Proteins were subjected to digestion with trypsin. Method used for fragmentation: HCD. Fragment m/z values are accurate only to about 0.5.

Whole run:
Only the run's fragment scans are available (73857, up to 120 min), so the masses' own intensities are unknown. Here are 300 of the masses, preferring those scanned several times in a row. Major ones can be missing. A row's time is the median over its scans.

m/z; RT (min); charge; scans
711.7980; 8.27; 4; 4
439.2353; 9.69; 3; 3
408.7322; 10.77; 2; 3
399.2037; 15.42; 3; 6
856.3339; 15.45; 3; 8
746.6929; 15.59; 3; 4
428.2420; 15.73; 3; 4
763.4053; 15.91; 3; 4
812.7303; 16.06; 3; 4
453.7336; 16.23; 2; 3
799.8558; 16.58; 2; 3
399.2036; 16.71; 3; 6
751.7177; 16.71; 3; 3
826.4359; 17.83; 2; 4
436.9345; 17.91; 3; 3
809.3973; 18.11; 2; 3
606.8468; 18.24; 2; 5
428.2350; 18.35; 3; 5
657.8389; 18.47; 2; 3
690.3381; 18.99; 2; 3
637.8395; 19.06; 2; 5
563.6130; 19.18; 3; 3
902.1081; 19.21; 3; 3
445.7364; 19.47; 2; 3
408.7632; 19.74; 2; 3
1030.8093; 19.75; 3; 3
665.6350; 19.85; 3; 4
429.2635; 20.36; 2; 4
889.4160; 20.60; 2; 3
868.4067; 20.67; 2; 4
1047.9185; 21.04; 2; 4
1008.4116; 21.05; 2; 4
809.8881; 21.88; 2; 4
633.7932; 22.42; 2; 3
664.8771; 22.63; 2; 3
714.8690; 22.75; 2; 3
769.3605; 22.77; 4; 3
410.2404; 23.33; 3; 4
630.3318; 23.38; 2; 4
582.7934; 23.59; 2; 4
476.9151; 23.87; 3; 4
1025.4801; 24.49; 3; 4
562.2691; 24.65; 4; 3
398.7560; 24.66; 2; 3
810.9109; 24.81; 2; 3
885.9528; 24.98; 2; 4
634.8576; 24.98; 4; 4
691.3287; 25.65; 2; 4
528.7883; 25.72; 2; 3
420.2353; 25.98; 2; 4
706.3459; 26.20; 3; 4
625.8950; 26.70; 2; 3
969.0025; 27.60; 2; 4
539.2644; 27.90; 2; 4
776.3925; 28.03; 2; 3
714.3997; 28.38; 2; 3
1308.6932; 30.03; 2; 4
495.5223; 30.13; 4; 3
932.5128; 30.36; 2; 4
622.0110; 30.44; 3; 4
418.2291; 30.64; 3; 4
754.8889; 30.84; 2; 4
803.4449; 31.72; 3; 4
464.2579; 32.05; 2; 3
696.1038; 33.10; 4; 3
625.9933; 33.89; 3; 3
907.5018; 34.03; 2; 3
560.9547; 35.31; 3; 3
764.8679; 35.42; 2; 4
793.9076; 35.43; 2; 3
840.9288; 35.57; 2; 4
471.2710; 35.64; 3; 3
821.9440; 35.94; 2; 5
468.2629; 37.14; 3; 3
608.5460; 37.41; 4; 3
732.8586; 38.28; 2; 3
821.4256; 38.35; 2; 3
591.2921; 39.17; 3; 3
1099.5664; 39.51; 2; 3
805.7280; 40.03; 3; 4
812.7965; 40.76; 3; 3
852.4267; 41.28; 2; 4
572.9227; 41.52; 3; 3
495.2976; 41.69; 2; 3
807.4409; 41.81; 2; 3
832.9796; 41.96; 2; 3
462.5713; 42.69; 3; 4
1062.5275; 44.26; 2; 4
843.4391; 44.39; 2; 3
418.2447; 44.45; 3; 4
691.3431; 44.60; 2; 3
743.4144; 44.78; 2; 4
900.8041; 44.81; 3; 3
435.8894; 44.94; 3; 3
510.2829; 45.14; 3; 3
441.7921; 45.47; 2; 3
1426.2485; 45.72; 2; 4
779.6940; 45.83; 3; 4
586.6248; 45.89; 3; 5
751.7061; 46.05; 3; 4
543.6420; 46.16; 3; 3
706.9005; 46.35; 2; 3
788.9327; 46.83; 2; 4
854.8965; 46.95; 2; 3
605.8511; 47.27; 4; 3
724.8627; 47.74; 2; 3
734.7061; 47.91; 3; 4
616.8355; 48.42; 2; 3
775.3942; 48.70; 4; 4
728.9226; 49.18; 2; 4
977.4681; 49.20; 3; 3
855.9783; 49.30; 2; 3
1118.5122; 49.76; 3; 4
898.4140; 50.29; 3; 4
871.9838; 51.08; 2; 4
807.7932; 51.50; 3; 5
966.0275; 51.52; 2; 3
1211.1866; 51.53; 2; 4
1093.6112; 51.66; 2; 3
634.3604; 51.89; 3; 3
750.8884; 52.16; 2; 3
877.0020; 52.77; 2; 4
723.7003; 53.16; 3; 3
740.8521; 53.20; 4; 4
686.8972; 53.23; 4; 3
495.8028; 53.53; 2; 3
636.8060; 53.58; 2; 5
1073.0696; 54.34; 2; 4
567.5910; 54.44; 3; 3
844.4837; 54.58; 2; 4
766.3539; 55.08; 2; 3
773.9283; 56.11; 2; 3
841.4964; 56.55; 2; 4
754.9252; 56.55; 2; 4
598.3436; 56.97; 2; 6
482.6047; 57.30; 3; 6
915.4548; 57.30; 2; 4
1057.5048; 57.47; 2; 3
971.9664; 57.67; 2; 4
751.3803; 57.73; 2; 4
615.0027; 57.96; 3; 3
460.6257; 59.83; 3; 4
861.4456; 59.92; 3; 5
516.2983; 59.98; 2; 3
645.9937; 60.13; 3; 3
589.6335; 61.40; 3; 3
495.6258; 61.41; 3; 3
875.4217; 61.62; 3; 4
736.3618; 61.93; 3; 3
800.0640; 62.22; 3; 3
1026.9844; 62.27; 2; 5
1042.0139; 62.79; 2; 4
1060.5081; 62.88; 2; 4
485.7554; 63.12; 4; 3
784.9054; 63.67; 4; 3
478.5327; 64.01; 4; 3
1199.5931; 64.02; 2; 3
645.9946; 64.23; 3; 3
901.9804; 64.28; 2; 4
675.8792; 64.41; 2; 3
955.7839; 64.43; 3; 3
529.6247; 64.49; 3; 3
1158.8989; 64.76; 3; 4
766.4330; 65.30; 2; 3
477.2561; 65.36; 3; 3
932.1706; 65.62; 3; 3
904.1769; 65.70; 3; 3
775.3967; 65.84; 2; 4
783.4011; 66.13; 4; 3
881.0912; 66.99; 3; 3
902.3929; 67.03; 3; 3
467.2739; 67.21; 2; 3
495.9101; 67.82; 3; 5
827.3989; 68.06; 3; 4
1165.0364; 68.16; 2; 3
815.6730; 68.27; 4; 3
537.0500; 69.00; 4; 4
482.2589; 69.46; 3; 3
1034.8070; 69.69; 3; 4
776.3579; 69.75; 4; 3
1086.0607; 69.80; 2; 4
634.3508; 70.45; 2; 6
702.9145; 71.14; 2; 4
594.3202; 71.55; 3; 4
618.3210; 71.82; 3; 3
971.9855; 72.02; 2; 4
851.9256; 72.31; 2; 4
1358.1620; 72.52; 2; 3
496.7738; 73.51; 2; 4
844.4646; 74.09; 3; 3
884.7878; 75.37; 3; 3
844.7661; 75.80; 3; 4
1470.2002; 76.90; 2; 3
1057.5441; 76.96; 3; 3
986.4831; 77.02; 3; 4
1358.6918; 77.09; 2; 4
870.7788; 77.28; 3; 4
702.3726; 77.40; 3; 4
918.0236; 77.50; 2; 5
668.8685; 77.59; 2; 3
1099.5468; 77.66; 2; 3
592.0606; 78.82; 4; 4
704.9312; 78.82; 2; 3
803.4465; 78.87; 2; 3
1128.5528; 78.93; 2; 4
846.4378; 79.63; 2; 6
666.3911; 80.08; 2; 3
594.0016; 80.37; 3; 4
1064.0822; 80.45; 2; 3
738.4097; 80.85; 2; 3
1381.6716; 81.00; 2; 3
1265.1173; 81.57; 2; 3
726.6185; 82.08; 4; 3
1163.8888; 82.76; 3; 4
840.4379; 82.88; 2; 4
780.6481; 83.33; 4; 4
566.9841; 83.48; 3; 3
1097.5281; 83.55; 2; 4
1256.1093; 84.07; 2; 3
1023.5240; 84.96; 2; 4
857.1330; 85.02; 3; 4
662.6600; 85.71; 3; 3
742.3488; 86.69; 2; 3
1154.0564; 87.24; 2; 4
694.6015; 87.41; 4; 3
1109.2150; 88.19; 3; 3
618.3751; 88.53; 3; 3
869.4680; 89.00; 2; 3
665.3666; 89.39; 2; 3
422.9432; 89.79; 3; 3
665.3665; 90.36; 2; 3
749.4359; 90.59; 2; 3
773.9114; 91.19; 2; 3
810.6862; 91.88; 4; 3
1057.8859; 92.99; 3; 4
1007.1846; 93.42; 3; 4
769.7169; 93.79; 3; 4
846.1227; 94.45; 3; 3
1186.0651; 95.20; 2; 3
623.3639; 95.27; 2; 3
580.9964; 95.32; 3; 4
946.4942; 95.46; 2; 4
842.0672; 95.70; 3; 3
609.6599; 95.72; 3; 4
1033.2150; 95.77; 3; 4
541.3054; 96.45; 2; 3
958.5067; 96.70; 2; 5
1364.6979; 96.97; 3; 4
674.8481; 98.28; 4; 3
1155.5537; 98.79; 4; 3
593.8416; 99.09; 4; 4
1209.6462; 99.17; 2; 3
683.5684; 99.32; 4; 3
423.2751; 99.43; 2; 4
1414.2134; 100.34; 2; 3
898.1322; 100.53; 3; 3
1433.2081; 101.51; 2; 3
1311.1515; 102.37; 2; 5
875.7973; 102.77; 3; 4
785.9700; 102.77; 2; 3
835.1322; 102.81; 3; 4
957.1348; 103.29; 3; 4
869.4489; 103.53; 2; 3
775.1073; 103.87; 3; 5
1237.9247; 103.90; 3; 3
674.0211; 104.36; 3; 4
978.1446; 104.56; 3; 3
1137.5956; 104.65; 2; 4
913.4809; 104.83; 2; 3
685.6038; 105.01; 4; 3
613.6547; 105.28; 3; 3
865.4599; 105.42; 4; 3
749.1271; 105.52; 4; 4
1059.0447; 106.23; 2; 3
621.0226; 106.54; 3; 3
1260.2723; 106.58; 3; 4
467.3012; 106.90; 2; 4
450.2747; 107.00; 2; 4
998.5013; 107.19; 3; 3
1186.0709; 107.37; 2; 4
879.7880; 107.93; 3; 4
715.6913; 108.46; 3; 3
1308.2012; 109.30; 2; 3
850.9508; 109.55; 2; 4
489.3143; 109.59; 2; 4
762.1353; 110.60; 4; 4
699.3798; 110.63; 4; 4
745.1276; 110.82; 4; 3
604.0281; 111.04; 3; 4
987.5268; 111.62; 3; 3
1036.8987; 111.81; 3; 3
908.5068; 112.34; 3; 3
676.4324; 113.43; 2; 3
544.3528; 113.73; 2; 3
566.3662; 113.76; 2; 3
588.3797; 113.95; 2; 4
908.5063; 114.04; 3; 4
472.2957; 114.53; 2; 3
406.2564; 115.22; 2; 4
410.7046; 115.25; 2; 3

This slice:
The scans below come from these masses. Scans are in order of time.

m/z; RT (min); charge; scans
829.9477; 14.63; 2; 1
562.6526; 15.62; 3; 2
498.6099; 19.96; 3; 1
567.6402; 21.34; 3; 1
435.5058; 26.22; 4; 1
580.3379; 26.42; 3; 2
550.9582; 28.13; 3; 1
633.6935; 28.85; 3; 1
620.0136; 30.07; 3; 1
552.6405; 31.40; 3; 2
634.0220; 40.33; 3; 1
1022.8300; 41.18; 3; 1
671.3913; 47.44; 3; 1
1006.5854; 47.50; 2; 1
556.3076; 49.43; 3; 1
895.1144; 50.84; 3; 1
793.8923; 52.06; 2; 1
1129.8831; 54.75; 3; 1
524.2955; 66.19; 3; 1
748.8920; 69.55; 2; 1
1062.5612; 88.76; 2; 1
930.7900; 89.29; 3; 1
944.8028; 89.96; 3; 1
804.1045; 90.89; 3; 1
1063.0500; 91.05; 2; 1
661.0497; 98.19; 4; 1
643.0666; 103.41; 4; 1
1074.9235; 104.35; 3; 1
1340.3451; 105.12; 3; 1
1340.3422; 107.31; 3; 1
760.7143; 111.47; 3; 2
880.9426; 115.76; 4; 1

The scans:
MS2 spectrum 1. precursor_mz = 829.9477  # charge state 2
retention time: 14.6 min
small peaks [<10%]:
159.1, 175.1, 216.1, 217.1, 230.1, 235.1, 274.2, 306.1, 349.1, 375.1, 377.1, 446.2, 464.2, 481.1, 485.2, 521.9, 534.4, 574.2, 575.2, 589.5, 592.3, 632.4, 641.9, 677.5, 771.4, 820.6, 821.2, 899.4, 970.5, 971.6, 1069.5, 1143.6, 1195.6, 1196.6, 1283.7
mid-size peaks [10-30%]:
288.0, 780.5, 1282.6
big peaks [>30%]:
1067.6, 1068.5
Fragment annotation: {"y1": 175.1, "y2": 274.2, "y5": 632.4, "y8": 899.4, "y9": 970.5, "y10": 1067.6, "y10++": 534.4, "y11": 1195.6, "y12": 1282.6, "y12++": 641.9, "y13++": 677.5, "b2": 235.1, "b3": 306.1, "b4": 377.1, "b5": 464.2, "b6": 592.3, "b2-H2O": 217.1, "b3-H2O": 288.0, "b5-H2O": 446.2, "b6-H2O": 574.2, "a4": 349.1, "y9 isotope": 971.6, "y10 isotope": 1068.5, "y11 isotope": 1196.6, "y12 isotope": 1283.7}
Best candidate: FSAASQPAAPVTKEVR [very strong]

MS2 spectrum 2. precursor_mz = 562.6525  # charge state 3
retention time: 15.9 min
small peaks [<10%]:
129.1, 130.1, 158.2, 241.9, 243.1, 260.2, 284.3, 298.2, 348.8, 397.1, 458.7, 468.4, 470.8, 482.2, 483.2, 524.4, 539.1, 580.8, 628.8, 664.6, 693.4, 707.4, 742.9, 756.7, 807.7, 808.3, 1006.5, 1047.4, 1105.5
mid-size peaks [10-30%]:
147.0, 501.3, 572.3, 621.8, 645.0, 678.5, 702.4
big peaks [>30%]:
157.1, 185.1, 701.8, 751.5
Fragment annotation: no assignments
Best candidate: no peptide assigned

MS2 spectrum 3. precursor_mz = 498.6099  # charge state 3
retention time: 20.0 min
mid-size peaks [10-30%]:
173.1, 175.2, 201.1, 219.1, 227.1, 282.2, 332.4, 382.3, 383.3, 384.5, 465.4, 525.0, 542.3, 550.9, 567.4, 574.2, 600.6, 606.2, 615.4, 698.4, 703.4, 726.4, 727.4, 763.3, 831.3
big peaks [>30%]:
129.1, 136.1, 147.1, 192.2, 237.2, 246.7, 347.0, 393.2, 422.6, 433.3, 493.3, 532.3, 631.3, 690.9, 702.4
Fragment annotation: {"y1": 147.1, "b3": 393.2, "b4++": 246.7, "b5++": 282.2, "b6++": 347.0, "b7": 763.3, "b7++": 382.3, "y2-NH3": 201.1, "y11-H2O++": 542.3, "a1 or y1-H2O": 129.1}
Best candidate: RVHVAEALEEAAAK [very weak]

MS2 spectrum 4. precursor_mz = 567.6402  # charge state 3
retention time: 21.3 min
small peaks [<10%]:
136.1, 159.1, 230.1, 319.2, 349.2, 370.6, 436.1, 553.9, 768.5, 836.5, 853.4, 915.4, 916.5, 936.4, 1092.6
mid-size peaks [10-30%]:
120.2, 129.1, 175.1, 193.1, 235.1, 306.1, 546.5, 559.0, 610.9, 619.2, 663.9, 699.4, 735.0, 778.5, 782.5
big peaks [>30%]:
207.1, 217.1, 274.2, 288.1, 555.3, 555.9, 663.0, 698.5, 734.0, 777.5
Fragment annotation: no assignments
Best candidate: no peptide assigned

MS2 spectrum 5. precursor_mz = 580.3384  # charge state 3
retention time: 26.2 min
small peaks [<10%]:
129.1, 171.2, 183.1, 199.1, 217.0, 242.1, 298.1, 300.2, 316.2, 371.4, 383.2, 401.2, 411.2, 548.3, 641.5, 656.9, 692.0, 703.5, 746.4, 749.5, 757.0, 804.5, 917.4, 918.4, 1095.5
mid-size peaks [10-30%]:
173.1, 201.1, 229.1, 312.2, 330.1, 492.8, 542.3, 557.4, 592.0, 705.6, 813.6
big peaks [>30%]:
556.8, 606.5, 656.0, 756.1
Fragment annotation: {"y9++": 556.8, "y10++": 606.5, "y11++": 656.0, "y12++": 705.6, "y13++": 756.1, "y14++": 813.6, "b2": 229.1, "b3": 330.1, "b10": 1095.5, "y1-H2O": 129.1, "y14-H2O++": 804.5, "b3-H2O": 312.2, "b4-H2O": 411.2, "a2": 201.1}
Best candidate: LDTVVVPTNRPMIRK [very strong]

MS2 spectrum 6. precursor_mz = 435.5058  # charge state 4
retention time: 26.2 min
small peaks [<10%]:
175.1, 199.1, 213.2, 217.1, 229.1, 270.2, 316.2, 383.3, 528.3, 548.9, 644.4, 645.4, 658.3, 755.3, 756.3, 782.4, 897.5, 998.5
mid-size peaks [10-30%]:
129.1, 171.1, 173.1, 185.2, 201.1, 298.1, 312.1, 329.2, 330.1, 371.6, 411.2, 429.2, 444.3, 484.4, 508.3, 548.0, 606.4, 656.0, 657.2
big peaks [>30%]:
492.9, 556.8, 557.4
Same neutral mass as scan 5, in a different charge state and at about the same time. Recurring here: that scan's b2, y9++, y10++ and y11++.
Fragment annotation: {"y5": 644.4, "y8++": 508.3, "y9++": 556.8, "y9+++": 371.6, "y10++": 606.4, "y11++": 656.0, "b2": 229.1, "b4": 429.2, "b5": 528.3, "y1-H2O": 129.1, "y6-H2O": 782.4, "y7-NH3": 897.5, "y8-NH3": 998.5, "b3-H2O": 312.1, "b4-H2O": 411.2, "a2": 201.1, "y9-H2O++ or b10++": 548.0, "y5 isotope": 645.4}
Best candidate: LDTVVVPTNRPMIRK [very strong]

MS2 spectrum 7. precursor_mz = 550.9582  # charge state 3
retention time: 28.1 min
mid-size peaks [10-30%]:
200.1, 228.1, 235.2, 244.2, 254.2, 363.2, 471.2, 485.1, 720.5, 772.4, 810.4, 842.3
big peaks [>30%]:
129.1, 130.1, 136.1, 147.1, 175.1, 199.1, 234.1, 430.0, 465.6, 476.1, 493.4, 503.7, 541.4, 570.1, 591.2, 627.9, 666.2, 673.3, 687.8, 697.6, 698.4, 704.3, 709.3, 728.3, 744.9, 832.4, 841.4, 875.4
Fragment annotation: {"y1": 147.1, "y2": 234.1, "y3": 363.2, "y5": 673.3, "y6": 810.4, "y9++": 541.4, "y10++": 591.2, "y13++": 704.3, "b2": 244.2, "b5": 471.2, "b8": 728.3, "b9": 841.4, "b13++": 709.3, "a1 or y1-H2O": 129.1, "imm. Y": 136.1, "b9 isotope": 842.3}
Best candidate: RSGVAVSALHFYESK [very strong]

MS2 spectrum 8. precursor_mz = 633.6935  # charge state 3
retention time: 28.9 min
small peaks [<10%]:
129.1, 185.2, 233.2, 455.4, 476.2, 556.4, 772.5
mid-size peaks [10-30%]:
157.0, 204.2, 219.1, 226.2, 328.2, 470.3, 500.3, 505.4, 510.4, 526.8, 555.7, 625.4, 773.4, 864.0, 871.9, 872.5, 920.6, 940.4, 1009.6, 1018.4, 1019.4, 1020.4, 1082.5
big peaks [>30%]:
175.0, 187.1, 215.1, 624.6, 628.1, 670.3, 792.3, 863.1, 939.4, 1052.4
Fragment annotation: {"y1": 175.0, "y15++": 871.9, "b4": 455.4, "b5": 556.4, "b6": 670.3, "b9": 1009.6, "b9++": 505.4, "b10++": 555.7, "b15++": 863.1, "y1-H2O": 157.0, "a1": 129.1, "a3 or y2-NH3": 328.2, "y13++ or y6-NH3": 772.5, "parent-H2O+++": 628.1}
Best candidate: RQAVTNPQNTLFAIK[+42.0106]R [strong]

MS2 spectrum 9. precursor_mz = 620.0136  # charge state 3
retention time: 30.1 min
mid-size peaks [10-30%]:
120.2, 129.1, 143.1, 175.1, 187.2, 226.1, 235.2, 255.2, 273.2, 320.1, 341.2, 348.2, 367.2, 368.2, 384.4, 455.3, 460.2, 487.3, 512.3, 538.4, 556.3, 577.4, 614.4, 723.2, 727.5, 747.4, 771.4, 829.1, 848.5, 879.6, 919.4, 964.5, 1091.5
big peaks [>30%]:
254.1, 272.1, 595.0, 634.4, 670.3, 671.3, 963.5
Against scan 8, this peptide measures about 41.04 Da lighter. The peaks in common include that scan's b4, b6 and y1.
Fragment annotation: {"y1": 175.1, "y4": 487.3, "y5": 634.4, "y6": 747.4, "y7": 848.5, "y8": 963.5, "y9": 1091.5, "y10++": 595.0, "b2++": 143.1, "b4": 455.3, "b6": 670.3, "b7++": 384.4, "a1": 129.1, "b5 or b10++": 556.3, "parent-H2O+++": 614.4, "b6 isotope": 671.3, "y8 isotope": 964.5}
Best candidate: RQAVTNPQN[+0.9840]TLFAIKR [strong] / RQAVTNPQ[+0.9840]NTLFAIKR [very weak]
Positional isomers that this scan does not fully resolve.

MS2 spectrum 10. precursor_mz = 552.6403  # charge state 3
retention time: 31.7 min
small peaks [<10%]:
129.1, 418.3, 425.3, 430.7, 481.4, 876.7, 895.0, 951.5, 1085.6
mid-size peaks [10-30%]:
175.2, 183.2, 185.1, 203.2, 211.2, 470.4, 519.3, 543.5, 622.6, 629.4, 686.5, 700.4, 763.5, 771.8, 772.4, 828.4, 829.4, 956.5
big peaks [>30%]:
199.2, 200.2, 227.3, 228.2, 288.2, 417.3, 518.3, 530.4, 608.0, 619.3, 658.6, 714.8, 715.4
Fragment annotation: {"y3": 417.3, "y4": 530.4, "y5": 629.4, "y9": 1085.6, "y9++": 543.5, "y10++": 608.0, "y11++": 658.6, "y12++": 714.8, "y13++": 771.8, "b2": 228.2, "b7": 828.4, "y1-H2O": 129.1, "b2-NH3": 211.2, "b4-NH3": 425.3, "b6 or y6": 700.4, "b8 or y8": 956.5, "y3 isotope": 418.3, "b7 isotope": 829.4}
Best candidate: LNITEEQQAVLNRK [very strong]

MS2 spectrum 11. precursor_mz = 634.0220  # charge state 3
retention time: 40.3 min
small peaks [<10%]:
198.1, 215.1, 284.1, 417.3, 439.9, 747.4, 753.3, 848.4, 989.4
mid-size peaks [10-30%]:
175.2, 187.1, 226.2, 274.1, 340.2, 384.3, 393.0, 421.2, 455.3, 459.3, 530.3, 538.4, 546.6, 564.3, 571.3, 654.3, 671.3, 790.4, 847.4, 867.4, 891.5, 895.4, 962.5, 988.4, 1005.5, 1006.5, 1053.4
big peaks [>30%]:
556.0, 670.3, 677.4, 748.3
Compared with scan 8, this peptide measures about 0.99 Da heavier. The peaks in common include that scan's b4, b6, b10++ and y1.
Fragment annotation: {"y1": 175.2, "y3": 459.3, "y4": 530.3, "y5": 677.4, "y6": 790.4, "y7": 891.5, "y8": 1005.5, "b4": 455.3, "b6": 670.3, "b7++": 384.3, "b8": 895.4, "b10++": 556.0, "b6 isotope": 671.3, "y8 isotope": 1006.5}
Best candidate: RQAVTNPQNTLFAIK[+43.0058]R [strong]

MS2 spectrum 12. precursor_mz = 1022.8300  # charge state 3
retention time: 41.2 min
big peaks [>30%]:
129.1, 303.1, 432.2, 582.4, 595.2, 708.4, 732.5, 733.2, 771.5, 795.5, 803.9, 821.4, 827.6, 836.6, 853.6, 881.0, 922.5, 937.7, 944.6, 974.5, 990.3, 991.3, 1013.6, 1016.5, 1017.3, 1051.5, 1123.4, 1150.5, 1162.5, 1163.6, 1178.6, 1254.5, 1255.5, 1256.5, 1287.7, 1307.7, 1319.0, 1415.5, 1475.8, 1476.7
Fragment annotation: {"y2": 303.1, "y3": 432.2, "y4": 595.2, "y5": 708.4, "y6": 821.4, "y7": 922.5, "y9": 1178.6, "y10": 1307.7, "y21++": 1319.0, "b12": 1415.5, "b14++": 836.6, "b16++": 944.6, "b19++": 1123.4, "parent-H2O+++": 1016.5}
Best candidate: EEVAMQRAELEEKQSEQQTLLYEQR as its M+1 isotope [weak] / EEVAMQRAELEEKQSEQQ[+0.9840]TLLYEQR [very weak] / EEVAMQ[+0.9840]RAELEEKQSEQQTLLYEQR [very weak] / EEVAMQRAELEEKQ[+0.9840]SEQQTLLYEQR [very weak]

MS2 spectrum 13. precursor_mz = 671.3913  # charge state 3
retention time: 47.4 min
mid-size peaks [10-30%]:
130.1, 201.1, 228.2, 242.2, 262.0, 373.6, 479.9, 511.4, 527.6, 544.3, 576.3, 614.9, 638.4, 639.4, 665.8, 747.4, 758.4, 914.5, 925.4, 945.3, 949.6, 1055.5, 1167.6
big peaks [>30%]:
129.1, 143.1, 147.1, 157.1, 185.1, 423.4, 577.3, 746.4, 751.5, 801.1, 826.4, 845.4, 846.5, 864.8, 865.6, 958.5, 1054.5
Fragment annotation: {"y1": 147.1, "y5": 576.3, "y7": 746.4, "y7++": 373.6, "y8": 845.4, "y8++": 423.4, "y9": 958.5, "y9++": 479.9, "y10++": 544.3, "y14++": 751.5, "y15++": 801.1, "y16++": 864.8, "y16+++": 577.3, "y17+++": 614.9, "b5": 511.4, "b8": 826.4, "b9": 925.4, "b10": 1054.5, "b10++": 527.6, "b11": 1167.6, "y1-H2O": 129.1, "y2-NH3": 201.1, "a2": 143.1, "y7 isotope": 747.4, "y8 isotope": 846.5, "b10 isotope": 1055.5}
Best candidate: GIIKVGEEVEIVGIKETAK [very strong]

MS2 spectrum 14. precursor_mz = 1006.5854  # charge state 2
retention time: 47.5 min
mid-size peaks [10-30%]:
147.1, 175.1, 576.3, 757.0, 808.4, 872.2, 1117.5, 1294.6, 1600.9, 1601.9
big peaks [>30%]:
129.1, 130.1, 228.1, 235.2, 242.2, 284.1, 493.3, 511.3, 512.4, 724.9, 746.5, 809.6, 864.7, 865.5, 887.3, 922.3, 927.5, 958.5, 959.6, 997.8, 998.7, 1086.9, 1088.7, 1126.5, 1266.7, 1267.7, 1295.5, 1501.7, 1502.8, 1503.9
Same neutral mass as scan 13, at another charge and at about the same time. Recurring here: scan 13's b5, y1, y5, y7 and y9.
Fragment annotation: {"y1": 147.1, "y5": 576.3, "y7": 746.5, "y9": 958.5, "y14": 1501.7, "y15": 1600.9, "b3": 284.1, "b5": 511.3, "b12": 1266.7, "y1-H2O": 129.1, "b5-H2O": 493.3, "b8-H2O": 808.4, "parent-H2O++": 997.8, "b5 isotope": 512.4, "b12 isotope": 1267.7, "y15 isotope": 1601.9}
Best candidate: GIIKVGEEVEIVGIKETAK [strong]

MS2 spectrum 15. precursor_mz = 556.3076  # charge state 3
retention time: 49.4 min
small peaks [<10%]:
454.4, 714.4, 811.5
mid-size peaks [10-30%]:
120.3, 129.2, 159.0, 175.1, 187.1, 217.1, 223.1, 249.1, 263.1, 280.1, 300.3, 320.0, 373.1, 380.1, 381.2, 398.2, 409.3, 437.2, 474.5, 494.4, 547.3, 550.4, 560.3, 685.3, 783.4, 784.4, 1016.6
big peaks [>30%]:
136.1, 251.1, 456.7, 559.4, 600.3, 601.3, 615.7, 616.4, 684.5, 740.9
Fragment annotation: {"y1": 175.1, "y9++": 559.4, "y10++": 615.7, "y11++": 684.5, "y11+++": 456.7, "y12++": 740.9, "y12+++": 494.4, "b2": 187.1, "b3": 300.3, "b4": 437.2, "a2": 159.0}
Best candidate: GELHLSVLIENMRR [strong]

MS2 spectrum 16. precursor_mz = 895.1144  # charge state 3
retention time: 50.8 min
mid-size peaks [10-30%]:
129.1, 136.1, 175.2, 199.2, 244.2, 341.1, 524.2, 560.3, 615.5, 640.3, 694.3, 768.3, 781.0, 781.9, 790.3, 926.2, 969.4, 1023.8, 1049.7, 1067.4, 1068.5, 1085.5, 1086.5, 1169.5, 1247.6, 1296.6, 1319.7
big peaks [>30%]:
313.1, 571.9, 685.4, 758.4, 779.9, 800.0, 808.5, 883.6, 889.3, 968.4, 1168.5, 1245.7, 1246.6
Fragment annotation: {"y1": 175.2, "y4": 524.2, "y6": 768.3, "y8": 968.4, "y9": 1067.4, "y10": 1168.5, "y11": 1296.6, "b8": 926.2, "b10++": 571.9, "b11++": 615.5, "b13++": 694.3, "b14++": 758.4, "y2-H2O": 244.2, "b13-H2O++": 685.4, "b15-H2O++": 800.0, "a2": 199.2, "b15++ or b22+++": 808.5, "parent-H2O+++": 889.3, "imm. Y": 136.1, "y8 isotope": 969.4, "y10 isotope": 1169.5}
Best candidate: LLRFASTHTDSSAQTVSLEDYVSR [strong]

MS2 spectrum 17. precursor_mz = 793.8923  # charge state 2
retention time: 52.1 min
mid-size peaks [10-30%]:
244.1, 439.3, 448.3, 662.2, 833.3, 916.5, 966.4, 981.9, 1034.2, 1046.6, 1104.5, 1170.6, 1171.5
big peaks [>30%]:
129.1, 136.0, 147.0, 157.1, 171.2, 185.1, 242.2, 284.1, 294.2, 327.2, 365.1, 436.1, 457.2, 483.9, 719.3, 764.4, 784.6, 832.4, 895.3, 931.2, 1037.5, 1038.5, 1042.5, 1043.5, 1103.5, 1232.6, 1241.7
Fragment annotation: {"y2": 147.0, "y3": 284.1, "y6": 662.2, "y7": 719.3, "y8": 832.4, "y10": 1046.6, "y11": 1103.5, "y12": 1232.6, "b2": 171.2, "b3": 242.2, "y2-H2O": 129.1, "a4": 327.2, "parent-H2O++": 784.6, "imm. Y": 136.0, "y8 isotope": 833.3, "y11 isotope": 1104.5}
Best candidate: VAALEGDVLGSYQHGA [very strong]

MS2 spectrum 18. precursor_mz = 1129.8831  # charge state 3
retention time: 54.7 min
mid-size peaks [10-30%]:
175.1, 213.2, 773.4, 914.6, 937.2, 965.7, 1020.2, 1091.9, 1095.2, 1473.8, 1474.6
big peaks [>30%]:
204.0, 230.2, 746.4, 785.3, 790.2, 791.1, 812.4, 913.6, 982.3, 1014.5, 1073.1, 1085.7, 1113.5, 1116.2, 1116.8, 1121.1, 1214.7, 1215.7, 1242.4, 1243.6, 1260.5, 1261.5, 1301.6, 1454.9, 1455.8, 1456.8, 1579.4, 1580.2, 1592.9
Fragment annotation: {"y2": 230.2, "y7": 812.4, "y8": 913.6, "y9": 1014.5, "y10": 1113.5, "y11": 1214.7, "y12": 1301.6, "y14": 1473.8, "y31+++": 1091.9, "b6": 746.4, "b11": 1260.5, "b30++": 1579.4, "b11-NH3": 1243.6, "y2-NH3 or b3++": 213.2, "y8 isotope": 914.6, "y11 isotope": 1215.7, "b11 isotope": 1261.5, "y14 isotope": 1474.6}
Best candidate: NYFLAHPMQSAPQGATAQTASTVTTPDRTLPN as its M+1 isotope [weak] / NYFLAHPMQSAPQGATAQ[+0.9840]TASTVTTPDRTLPN [very weak] / NYFLAHPMQSAPQ[+0.9840]GATAQTASTVTTPDRTLPN [very weak] / NYFLAHPMQ[+0.9840]SAPQGATAQTASTVTTPDRTLPN [very weak]

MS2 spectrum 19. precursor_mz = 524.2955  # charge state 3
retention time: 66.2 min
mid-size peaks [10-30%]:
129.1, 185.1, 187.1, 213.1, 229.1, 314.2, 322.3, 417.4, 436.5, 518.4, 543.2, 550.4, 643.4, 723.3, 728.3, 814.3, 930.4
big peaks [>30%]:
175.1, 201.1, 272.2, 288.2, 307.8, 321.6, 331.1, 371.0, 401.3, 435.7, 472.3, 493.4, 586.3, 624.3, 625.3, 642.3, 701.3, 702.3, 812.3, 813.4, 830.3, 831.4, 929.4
Fragment annotation: {"y1": 175.1, "y2": 288.2, "y3": 401.3, "y3++": 201.1, "y4": 472.3, "y5": 586.3, "y6": 701.3, "y7": 830.3, "y8": 929.4, "b2": 331.1, "b4": 543.2, "b4++": 272.2, "b5++": 321.6, "b6++": 371.0, "b7++": 435.7, "b8++": 493.4, "b9++": 550.4, "b6-H2O": 723.3, "b11++ or b5": 642.3, "parent-H2O+++": 518.4, "y6 isotope": 702.3, "y7 isotope": 831.4, "y8 isotope": 930.4}
Best candidate: [+43.0058]-MRVLVVEDNALLR [strong]

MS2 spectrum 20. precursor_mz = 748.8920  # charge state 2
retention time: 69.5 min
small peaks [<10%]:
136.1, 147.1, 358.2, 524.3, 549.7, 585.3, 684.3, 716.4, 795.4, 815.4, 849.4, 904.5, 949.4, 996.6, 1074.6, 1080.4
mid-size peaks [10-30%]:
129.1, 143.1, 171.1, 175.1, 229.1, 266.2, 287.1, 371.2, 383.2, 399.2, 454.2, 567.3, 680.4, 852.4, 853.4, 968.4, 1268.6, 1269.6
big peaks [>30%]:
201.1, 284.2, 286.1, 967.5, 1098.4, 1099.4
Fragment annotation: {"y1": 147.1, "y2": 284.2, "y3": 383.2, "y4": 454.2, "y5": 567.3, "y6": 680.4, "y7": 795.4, "y8": 852.4, "y9": 967.5, "y10": 1098.4, "y10++": 549.7, "y12": 1268.6, "b2": 229.1, "b3": 286.1, "b4": 399.2, "y1-H2O": 129.1, "y2-H2O": 266.2, "y9-H2O": 949.4, "y10-H2O": 1080.4, "b7-H2O": 684.3, "a2": 201.1, "a4": 371.2, "y8 isotope": 853.4, "y9 isotope": 968.4, "y10 isotope": 1099.4, "y12 isotope": 1269.6}
Best candidate: DIGIMDGDLLAVHK [very strong]

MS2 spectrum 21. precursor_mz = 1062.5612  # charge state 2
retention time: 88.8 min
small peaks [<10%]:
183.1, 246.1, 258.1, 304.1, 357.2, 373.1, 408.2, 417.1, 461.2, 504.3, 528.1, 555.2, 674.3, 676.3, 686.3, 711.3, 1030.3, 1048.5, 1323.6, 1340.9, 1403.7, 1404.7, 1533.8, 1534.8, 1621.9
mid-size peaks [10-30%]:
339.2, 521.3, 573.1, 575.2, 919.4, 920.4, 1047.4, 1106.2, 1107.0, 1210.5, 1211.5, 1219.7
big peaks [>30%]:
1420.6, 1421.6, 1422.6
Fragment annotation: {"y2": 246.1, "y4": 461.2, "y5": 575.2, "y6": 674.3, "y9": 919.4, "y10": 1047.4, "y11": 1210.5, "y12": 1323.6, "y13": 1420.6, "y13++": 711.3, "y14": 1533.8, "b5": 504.3, "y13-NH3": 1403.7, "b4-H2O": 339.2, "b6-H2O": 573.1, "b7-H2O": 686.3, "a7": 676.3, "y9 isotope": 920.4, "y10 isotope": 1048.5, "y13-NH3 isotope": 1404.7, "y13 isotope": 1421.6, "y14 isotope": 1534.8}
Best candidate: VGLSFSLPIYQGGMVNSQVK [very strong]

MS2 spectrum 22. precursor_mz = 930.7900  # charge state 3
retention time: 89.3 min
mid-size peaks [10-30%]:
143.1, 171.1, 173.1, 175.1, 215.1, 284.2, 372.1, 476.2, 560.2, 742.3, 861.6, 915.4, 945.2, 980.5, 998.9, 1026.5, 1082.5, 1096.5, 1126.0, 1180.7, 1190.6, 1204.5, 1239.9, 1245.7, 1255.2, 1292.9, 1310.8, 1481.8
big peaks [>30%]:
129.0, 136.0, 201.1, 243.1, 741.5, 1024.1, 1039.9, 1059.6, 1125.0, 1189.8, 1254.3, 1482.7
Fragment annotation: {"y4": 476.2, "y7": 915.4, "y12": 1481.8, "y12++": 741.5, "y15++": 945.2, "y16++": 980.5, "y17++": 1024.1, "y18++": 1059.6, "y19++": 1125.0, "y20++": 1189.8, "y21++": 1254.3, "y22++": 1310.8, "b2": 171.1, "b3": 284.2, "y1-H2O": 129.0, "y2-H2O": 243.1, "y3-NH3": 372.1, "y20-H2O++": 1180.7, "a2": 143.1, "imm. Y": 136.0}
Best candidate: GLIEEMASAYEDPKEVIEFYSKNK [strong]

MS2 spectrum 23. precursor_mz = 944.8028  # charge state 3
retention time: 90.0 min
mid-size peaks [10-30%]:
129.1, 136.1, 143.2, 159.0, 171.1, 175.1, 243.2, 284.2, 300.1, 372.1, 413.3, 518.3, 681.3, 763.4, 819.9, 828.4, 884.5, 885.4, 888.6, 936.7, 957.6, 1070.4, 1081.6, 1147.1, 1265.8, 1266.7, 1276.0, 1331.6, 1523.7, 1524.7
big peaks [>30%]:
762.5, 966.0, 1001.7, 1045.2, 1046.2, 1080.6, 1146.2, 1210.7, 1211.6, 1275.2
Compared with scan 22, the neutral mass is about 42.04 Da heavier. Shared peaks include scan 22's b2 and b3. Moved by the same mass, divided by the ion's charge: scan 22's y4 to 518.3, y7 to 957.6, y12 to 1523.7, y12++ to 762.5, y15++ to 966.0.
Fragment annotation: {"y4": 518.3, "y5": 681.3, "y6": 828.4, "y7": 957.6, "y8": 1070.4, "y12": 1523.7, "y12++": 762.5, "y13++": 819.9, "y15++": 966.0, "y16++": 1001.7, "y17++": 1045.2, "y18++": 1080.6, "y19++": 1146.2, "y20++": 1210.7, "y21++": 1275.2, "y22++": 1331.6, "b2": 171.1, "b3": 284.2, "y1-H2O": 129.1, "y2-H2O": 243.2, "a2": 143.2, "b4 or y3-H2O": 413.3, "y14++ or b9-H2O": 884.5, "imm. Y": 136.1, "y12 isotope": 1524.7}
Best candidate: GLIEEMASAYEDPKEVIEFYSK[+42.0470]NK [strong]

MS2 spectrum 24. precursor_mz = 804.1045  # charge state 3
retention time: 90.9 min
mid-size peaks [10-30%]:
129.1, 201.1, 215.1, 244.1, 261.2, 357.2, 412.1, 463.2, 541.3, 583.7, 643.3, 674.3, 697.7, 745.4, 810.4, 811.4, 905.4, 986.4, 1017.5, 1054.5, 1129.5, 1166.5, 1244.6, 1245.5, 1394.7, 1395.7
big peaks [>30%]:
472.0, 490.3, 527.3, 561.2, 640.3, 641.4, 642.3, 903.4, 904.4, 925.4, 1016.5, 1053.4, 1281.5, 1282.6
Fragment annotation: {"y2": 261.2, "y5": 490.3, "y6": 561.2, "y7": 674.3, "y8": 745.4, "y10": 903.4, "y11": 1016.5, "y12": 1129.5, "y13": 1244.6, "b5": 541.3, "b6": 642.3, "b8": 810.4, "b9": 925.4, "b9++": 463.2, "b10": 1053.4, "b10++": 527.3, "b11": 1166.5, "b11++": 583.7, "b12": 1281.5, "b12++": 641.4, "b13": 1394.7, "b13++": 697.7, "y1-H2O": 129.1, "y2-NH3": 244.1, "b6 isotope": 643.3, "y10 isotope": 904.4, "y11 isotope": 1017.5, "b10 isotope": 1054.5, "y13 isotope": 1245.5, "b12 isotope": 1282.6, "b13 isotope": 1395.7}
Best candidate: N[+0.9840]GLRVTPADQIDIITGALAGTANK [strong]

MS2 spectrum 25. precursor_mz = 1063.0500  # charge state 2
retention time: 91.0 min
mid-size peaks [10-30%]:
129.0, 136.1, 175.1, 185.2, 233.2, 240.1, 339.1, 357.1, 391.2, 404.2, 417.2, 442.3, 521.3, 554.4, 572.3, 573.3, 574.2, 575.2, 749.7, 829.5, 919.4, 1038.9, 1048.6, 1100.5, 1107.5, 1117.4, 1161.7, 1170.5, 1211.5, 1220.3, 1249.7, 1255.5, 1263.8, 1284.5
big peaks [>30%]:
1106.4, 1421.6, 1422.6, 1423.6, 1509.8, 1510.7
Fragment annotation: {"y5": 575.2, "y9": 919.4, "y10": 1048.6, "y11": 1211.5, "y13": 1421.6, "b4": 357.1, "b4-H2O": 339.1, "b6-H2O": 573.3, "a2 or y1-H2O": 129.0, "imm. Y": 136.1, "y13 isotope": 1422.6}
Best candidate: VGLSFSLPIYQ[+0.9840]GGMVNSQVK [strong]

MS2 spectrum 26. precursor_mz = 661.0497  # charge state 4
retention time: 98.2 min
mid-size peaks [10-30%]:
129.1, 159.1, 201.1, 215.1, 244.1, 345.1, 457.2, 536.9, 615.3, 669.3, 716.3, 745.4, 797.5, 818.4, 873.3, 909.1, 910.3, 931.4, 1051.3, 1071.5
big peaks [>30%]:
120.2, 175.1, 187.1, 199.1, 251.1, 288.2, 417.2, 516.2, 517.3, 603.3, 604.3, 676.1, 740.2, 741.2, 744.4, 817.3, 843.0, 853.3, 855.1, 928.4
Fragment annotation: no assignments
Best candidate: none found

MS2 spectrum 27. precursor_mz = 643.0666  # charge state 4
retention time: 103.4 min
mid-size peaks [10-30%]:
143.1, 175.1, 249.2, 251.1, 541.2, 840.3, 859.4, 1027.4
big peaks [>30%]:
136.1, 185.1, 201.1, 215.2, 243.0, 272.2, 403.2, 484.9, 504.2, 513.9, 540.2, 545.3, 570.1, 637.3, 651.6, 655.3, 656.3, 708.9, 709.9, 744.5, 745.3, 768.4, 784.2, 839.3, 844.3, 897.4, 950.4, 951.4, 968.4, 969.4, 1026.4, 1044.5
Fragment annotation: {"y1": 175.1, "y2": 272.2, "y3": 403.2, "y4": 540.2, "y6": 784.2, "y7": 897.4, "y8": 1026.4, "y8++": 513.9, "y12++": 745.3, "b2": 243.0, "b6": 768.4, "b7": 839.3, "b8": 968.4, "b8++": 484.9, "a2": 215.2, "y5-H2O or b5-H2O": 637.3, "y5 or b5": 655.3, "imm. Y": 136.1, "b7 isotope": 840.3, "b8 isotope": 969.4, "y8 isotope": 1027.4}
Best candidate: EIQHFIAELADYLELEN[+0.9840]HMPR [strong]

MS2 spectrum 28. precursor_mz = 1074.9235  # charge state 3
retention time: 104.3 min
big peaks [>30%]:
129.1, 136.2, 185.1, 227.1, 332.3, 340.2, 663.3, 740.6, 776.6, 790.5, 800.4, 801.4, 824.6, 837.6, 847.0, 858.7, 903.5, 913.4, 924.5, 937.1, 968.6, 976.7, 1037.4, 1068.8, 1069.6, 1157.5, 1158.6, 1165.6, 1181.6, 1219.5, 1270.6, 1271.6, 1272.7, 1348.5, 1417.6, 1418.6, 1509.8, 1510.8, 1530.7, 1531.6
Fragment annotation: {"y7": 663.3, "y8": 800.4, "y9": 913.4, "y11": 1157.5, "y12": 1270.6, "y13": 1417.6, "y14": 1530.7, "y29+++": 1037.4, "b9": 924.5, "b15++": 790.5, "b16++": 847.0, "b17++": 903.5, "y4 or y7++": 332.3, "parent-H2O+++": 1068.8, "y11 isotope": 1158.6, "y12 isotope": 1271.6, "y13 isotope": 1418.6, "y14 isotope": 1531.6}
Best candidate: LKGVLNDLAKQEGNVILFIDELHTMVGAGK [strong]

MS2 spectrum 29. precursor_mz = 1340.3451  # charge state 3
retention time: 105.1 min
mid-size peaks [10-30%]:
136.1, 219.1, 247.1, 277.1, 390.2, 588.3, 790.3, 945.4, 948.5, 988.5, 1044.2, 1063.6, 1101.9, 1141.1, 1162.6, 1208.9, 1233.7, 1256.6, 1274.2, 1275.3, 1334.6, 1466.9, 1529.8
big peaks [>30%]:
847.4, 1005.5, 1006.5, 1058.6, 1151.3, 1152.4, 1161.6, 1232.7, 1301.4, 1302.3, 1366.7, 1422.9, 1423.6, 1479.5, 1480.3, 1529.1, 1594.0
Fragment annotation: {"y20++": 1058.6, "y22++": 1151.3, "y23++": 1208.9, "y25++": 1302.3, "y26++": 1366.7, "y27++": 1422.9, "y28++": 1479.5, "y29++": 1529.1, "y30++": 1594.0, "b2": 247.1, "b6-H2O": 588.3, "b9-NH3": 945.4, "a2": 219.1, "y21++ or b21++": 1101.9, "parent-H2O+++": 1334.6}
Best candidate: FVSTNGNLEVILEGEDVSGEIRTQ[+0.9840]EVANAASQVAAFPR [weak] / FVSTNGNLEVILEGEDVSGEIRTQEVAN[+0.9840]AASQVAAFPR [very weak]
Positional isomers that this scan does not fully resolve.

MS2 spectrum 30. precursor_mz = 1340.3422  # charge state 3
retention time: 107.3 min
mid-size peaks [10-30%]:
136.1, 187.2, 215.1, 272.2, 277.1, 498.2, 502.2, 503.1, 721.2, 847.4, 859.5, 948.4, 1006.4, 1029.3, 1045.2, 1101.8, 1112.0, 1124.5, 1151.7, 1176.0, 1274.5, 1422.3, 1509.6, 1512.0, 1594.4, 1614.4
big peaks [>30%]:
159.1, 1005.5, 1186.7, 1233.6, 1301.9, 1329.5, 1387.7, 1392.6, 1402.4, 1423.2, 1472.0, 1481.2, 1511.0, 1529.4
Fragment annotation: {"y2": 272.2, "y22++": 1151.7, "y25++": 1301.9, "y27++": 1423.2, "y29++": 1529.4, "b16++": 859.5, "y21++ or b21++": 1101.8}
Best candidate: FVSTNGNLEVILEGEDVSGEIRTQEVAN[+0.9840]AASQVAAFPR [very weak] / FVSTNGNLEVILEGEDVSGEIRTQEVANAASQ[+0.9840]VAAFPR [very weak] / FVSTNGNLEVILEGEDVSGEIRTQ[+0.9840]EVANAASQVAAFPR [very weak]
Positional isomers that this scan does not fully resolve.

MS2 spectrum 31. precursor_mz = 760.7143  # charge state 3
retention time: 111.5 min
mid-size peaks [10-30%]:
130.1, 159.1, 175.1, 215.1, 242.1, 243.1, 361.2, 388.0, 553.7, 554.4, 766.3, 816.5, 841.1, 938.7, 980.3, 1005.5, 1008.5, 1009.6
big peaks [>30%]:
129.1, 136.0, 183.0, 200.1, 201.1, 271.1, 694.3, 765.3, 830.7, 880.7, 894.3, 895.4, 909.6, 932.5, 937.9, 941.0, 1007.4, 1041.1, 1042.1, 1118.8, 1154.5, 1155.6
Fragment annotation: {"y1": 175.1, "y2": 361.2, "y5": 694.3, "y6": 765.3, "y7": 894.3, "y8": 1007.4, "y9": 1154.5, "y14++": 841.1, "y16++": 941.0, "y17++": 1005.5, "y18++": 1041.1, "b2": 200.1, "b3": 271.1, "b2-NH3": 183.0, "imm. W": 159.1, "y6 isotope": 766.3, "y7 isotope": 895.4, "y8 isotope": 1008.5, "y9 isotope": 1155.6}
Best candidate: AQAEAEGLDKIFIEAGFEWR [very strong]

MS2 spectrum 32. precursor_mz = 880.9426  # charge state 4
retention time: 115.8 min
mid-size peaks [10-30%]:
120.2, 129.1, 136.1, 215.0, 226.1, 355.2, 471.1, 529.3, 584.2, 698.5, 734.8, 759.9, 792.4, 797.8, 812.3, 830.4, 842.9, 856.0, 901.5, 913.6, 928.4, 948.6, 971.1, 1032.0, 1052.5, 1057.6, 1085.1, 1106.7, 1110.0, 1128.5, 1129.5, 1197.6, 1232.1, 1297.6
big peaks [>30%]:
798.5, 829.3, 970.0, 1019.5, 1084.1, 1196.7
Fragment annotation: {"y12++": 734.8, "y14++": 856.0, "y15++": 913.6, "y17++": 1019.5, "y18++": 1084.1, "y20++": 1196.7, "y20+++": 798.5, "y21++": 1232.1, "b4": 471.1, "b5": 584.2, "b7": 829.3, "b8": 928.4, "b9": 1057.6, "b9++": 529.3, "b10": 1128.5, "b7-NH3": 812.3, "y16++ or b17++": 970.0, "imm. F": 120.2, "imm. Y": 136.1, "b7 isotope": 830.4, "b10 isotope": 1129.5}
Best candidate: AHYVLMNVEAPQEVIDELETTFRFNDAVIR as its M+1 isotope [moderate] / AHYVLMNVEAPQ[+0.9840]EVIDELETTFRFNDAVIR [very weak]
Deamidation and a 13C precursor both add about 1 Da.

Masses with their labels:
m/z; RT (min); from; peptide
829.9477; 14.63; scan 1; FSAASQPAAPVTKEVR
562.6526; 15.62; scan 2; unknown
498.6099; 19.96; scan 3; RVHVAEALEEAAAK (only a guess)
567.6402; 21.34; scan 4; unknown
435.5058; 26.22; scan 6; LDTVVVPTNRPMIRK
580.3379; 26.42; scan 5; LDTVVVPTNRPMIRK
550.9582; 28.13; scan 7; RSGVAVSALHFYESK
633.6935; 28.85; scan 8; RQAVTNPQNTLFAIK[+42.0106]R
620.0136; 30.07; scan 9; RQAVTNPQN[+0.9840]TLFAIKR (site uncertain)
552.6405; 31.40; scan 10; LNITEEQQAVLNRK
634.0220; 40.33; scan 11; RQAVTNPQNTLFAIK[+43.0058]R
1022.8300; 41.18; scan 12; EEVAMQRAELEEKQSEQQTLLYEQR as its M+1 isotope (uncertain)
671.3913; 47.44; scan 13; GIIKVGEEVEIVGIKETAK
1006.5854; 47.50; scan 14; GIIKVGEEVEIVGIKETAK
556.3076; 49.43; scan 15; GELHLSVLIENMRR
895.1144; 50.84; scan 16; LLRFASTHTDSSAQTVSLEDYVSR
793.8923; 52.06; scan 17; VAALEGDVLGSYQHGA
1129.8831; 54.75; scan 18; NYFLAHPMQSAPQGATAQTASTVTTPDRTLPN as its M+1 isotope (modification uncertain)
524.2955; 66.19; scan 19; [+43.0058]-MRVLVVEDNALLR
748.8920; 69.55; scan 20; DIGIMDGDLLAVHK
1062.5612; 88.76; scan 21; VGLSFSLPIYQGGMVNSQVK
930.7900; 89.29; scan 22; GLIEEMASAYEDPKEVIEFYSKNK
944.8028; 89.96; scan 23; GLIEEMASAYEDPKEVIEFYSK[+42.0470]NK
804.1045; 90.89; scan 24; N[+0.9840]GLRVTPADQIDIITGALAGTANK
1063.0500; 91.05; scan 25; VGLSFSLPIYQ[+0.9840]GGMVNSQVK
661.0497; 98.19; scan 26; unknown
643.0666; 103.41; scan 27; EIQHFIAELADYLELEN[+0.9840]HMPR
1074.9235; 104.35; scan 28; LKGVLNDLAKQEGNVILFIDELHTMVGAGK
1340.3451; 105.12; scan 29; FVSTNGNLEVILEGEDVSGEIRTQ[+0.9840]EVANAASQVAAFPR (uncertain)
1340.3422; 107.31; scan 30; FVSTNGNLEVILEGEDVSGEIRTQEVAN[+0.9840]AASQVAAFPR (only a guess)
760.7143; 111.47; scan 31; AQAEAEGLDKIFIEAGFEWR
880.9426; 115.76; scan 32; AHYVLMNVEAPQEVIDELETTFRFNDAVIR as its M+1 isotope (uncertain)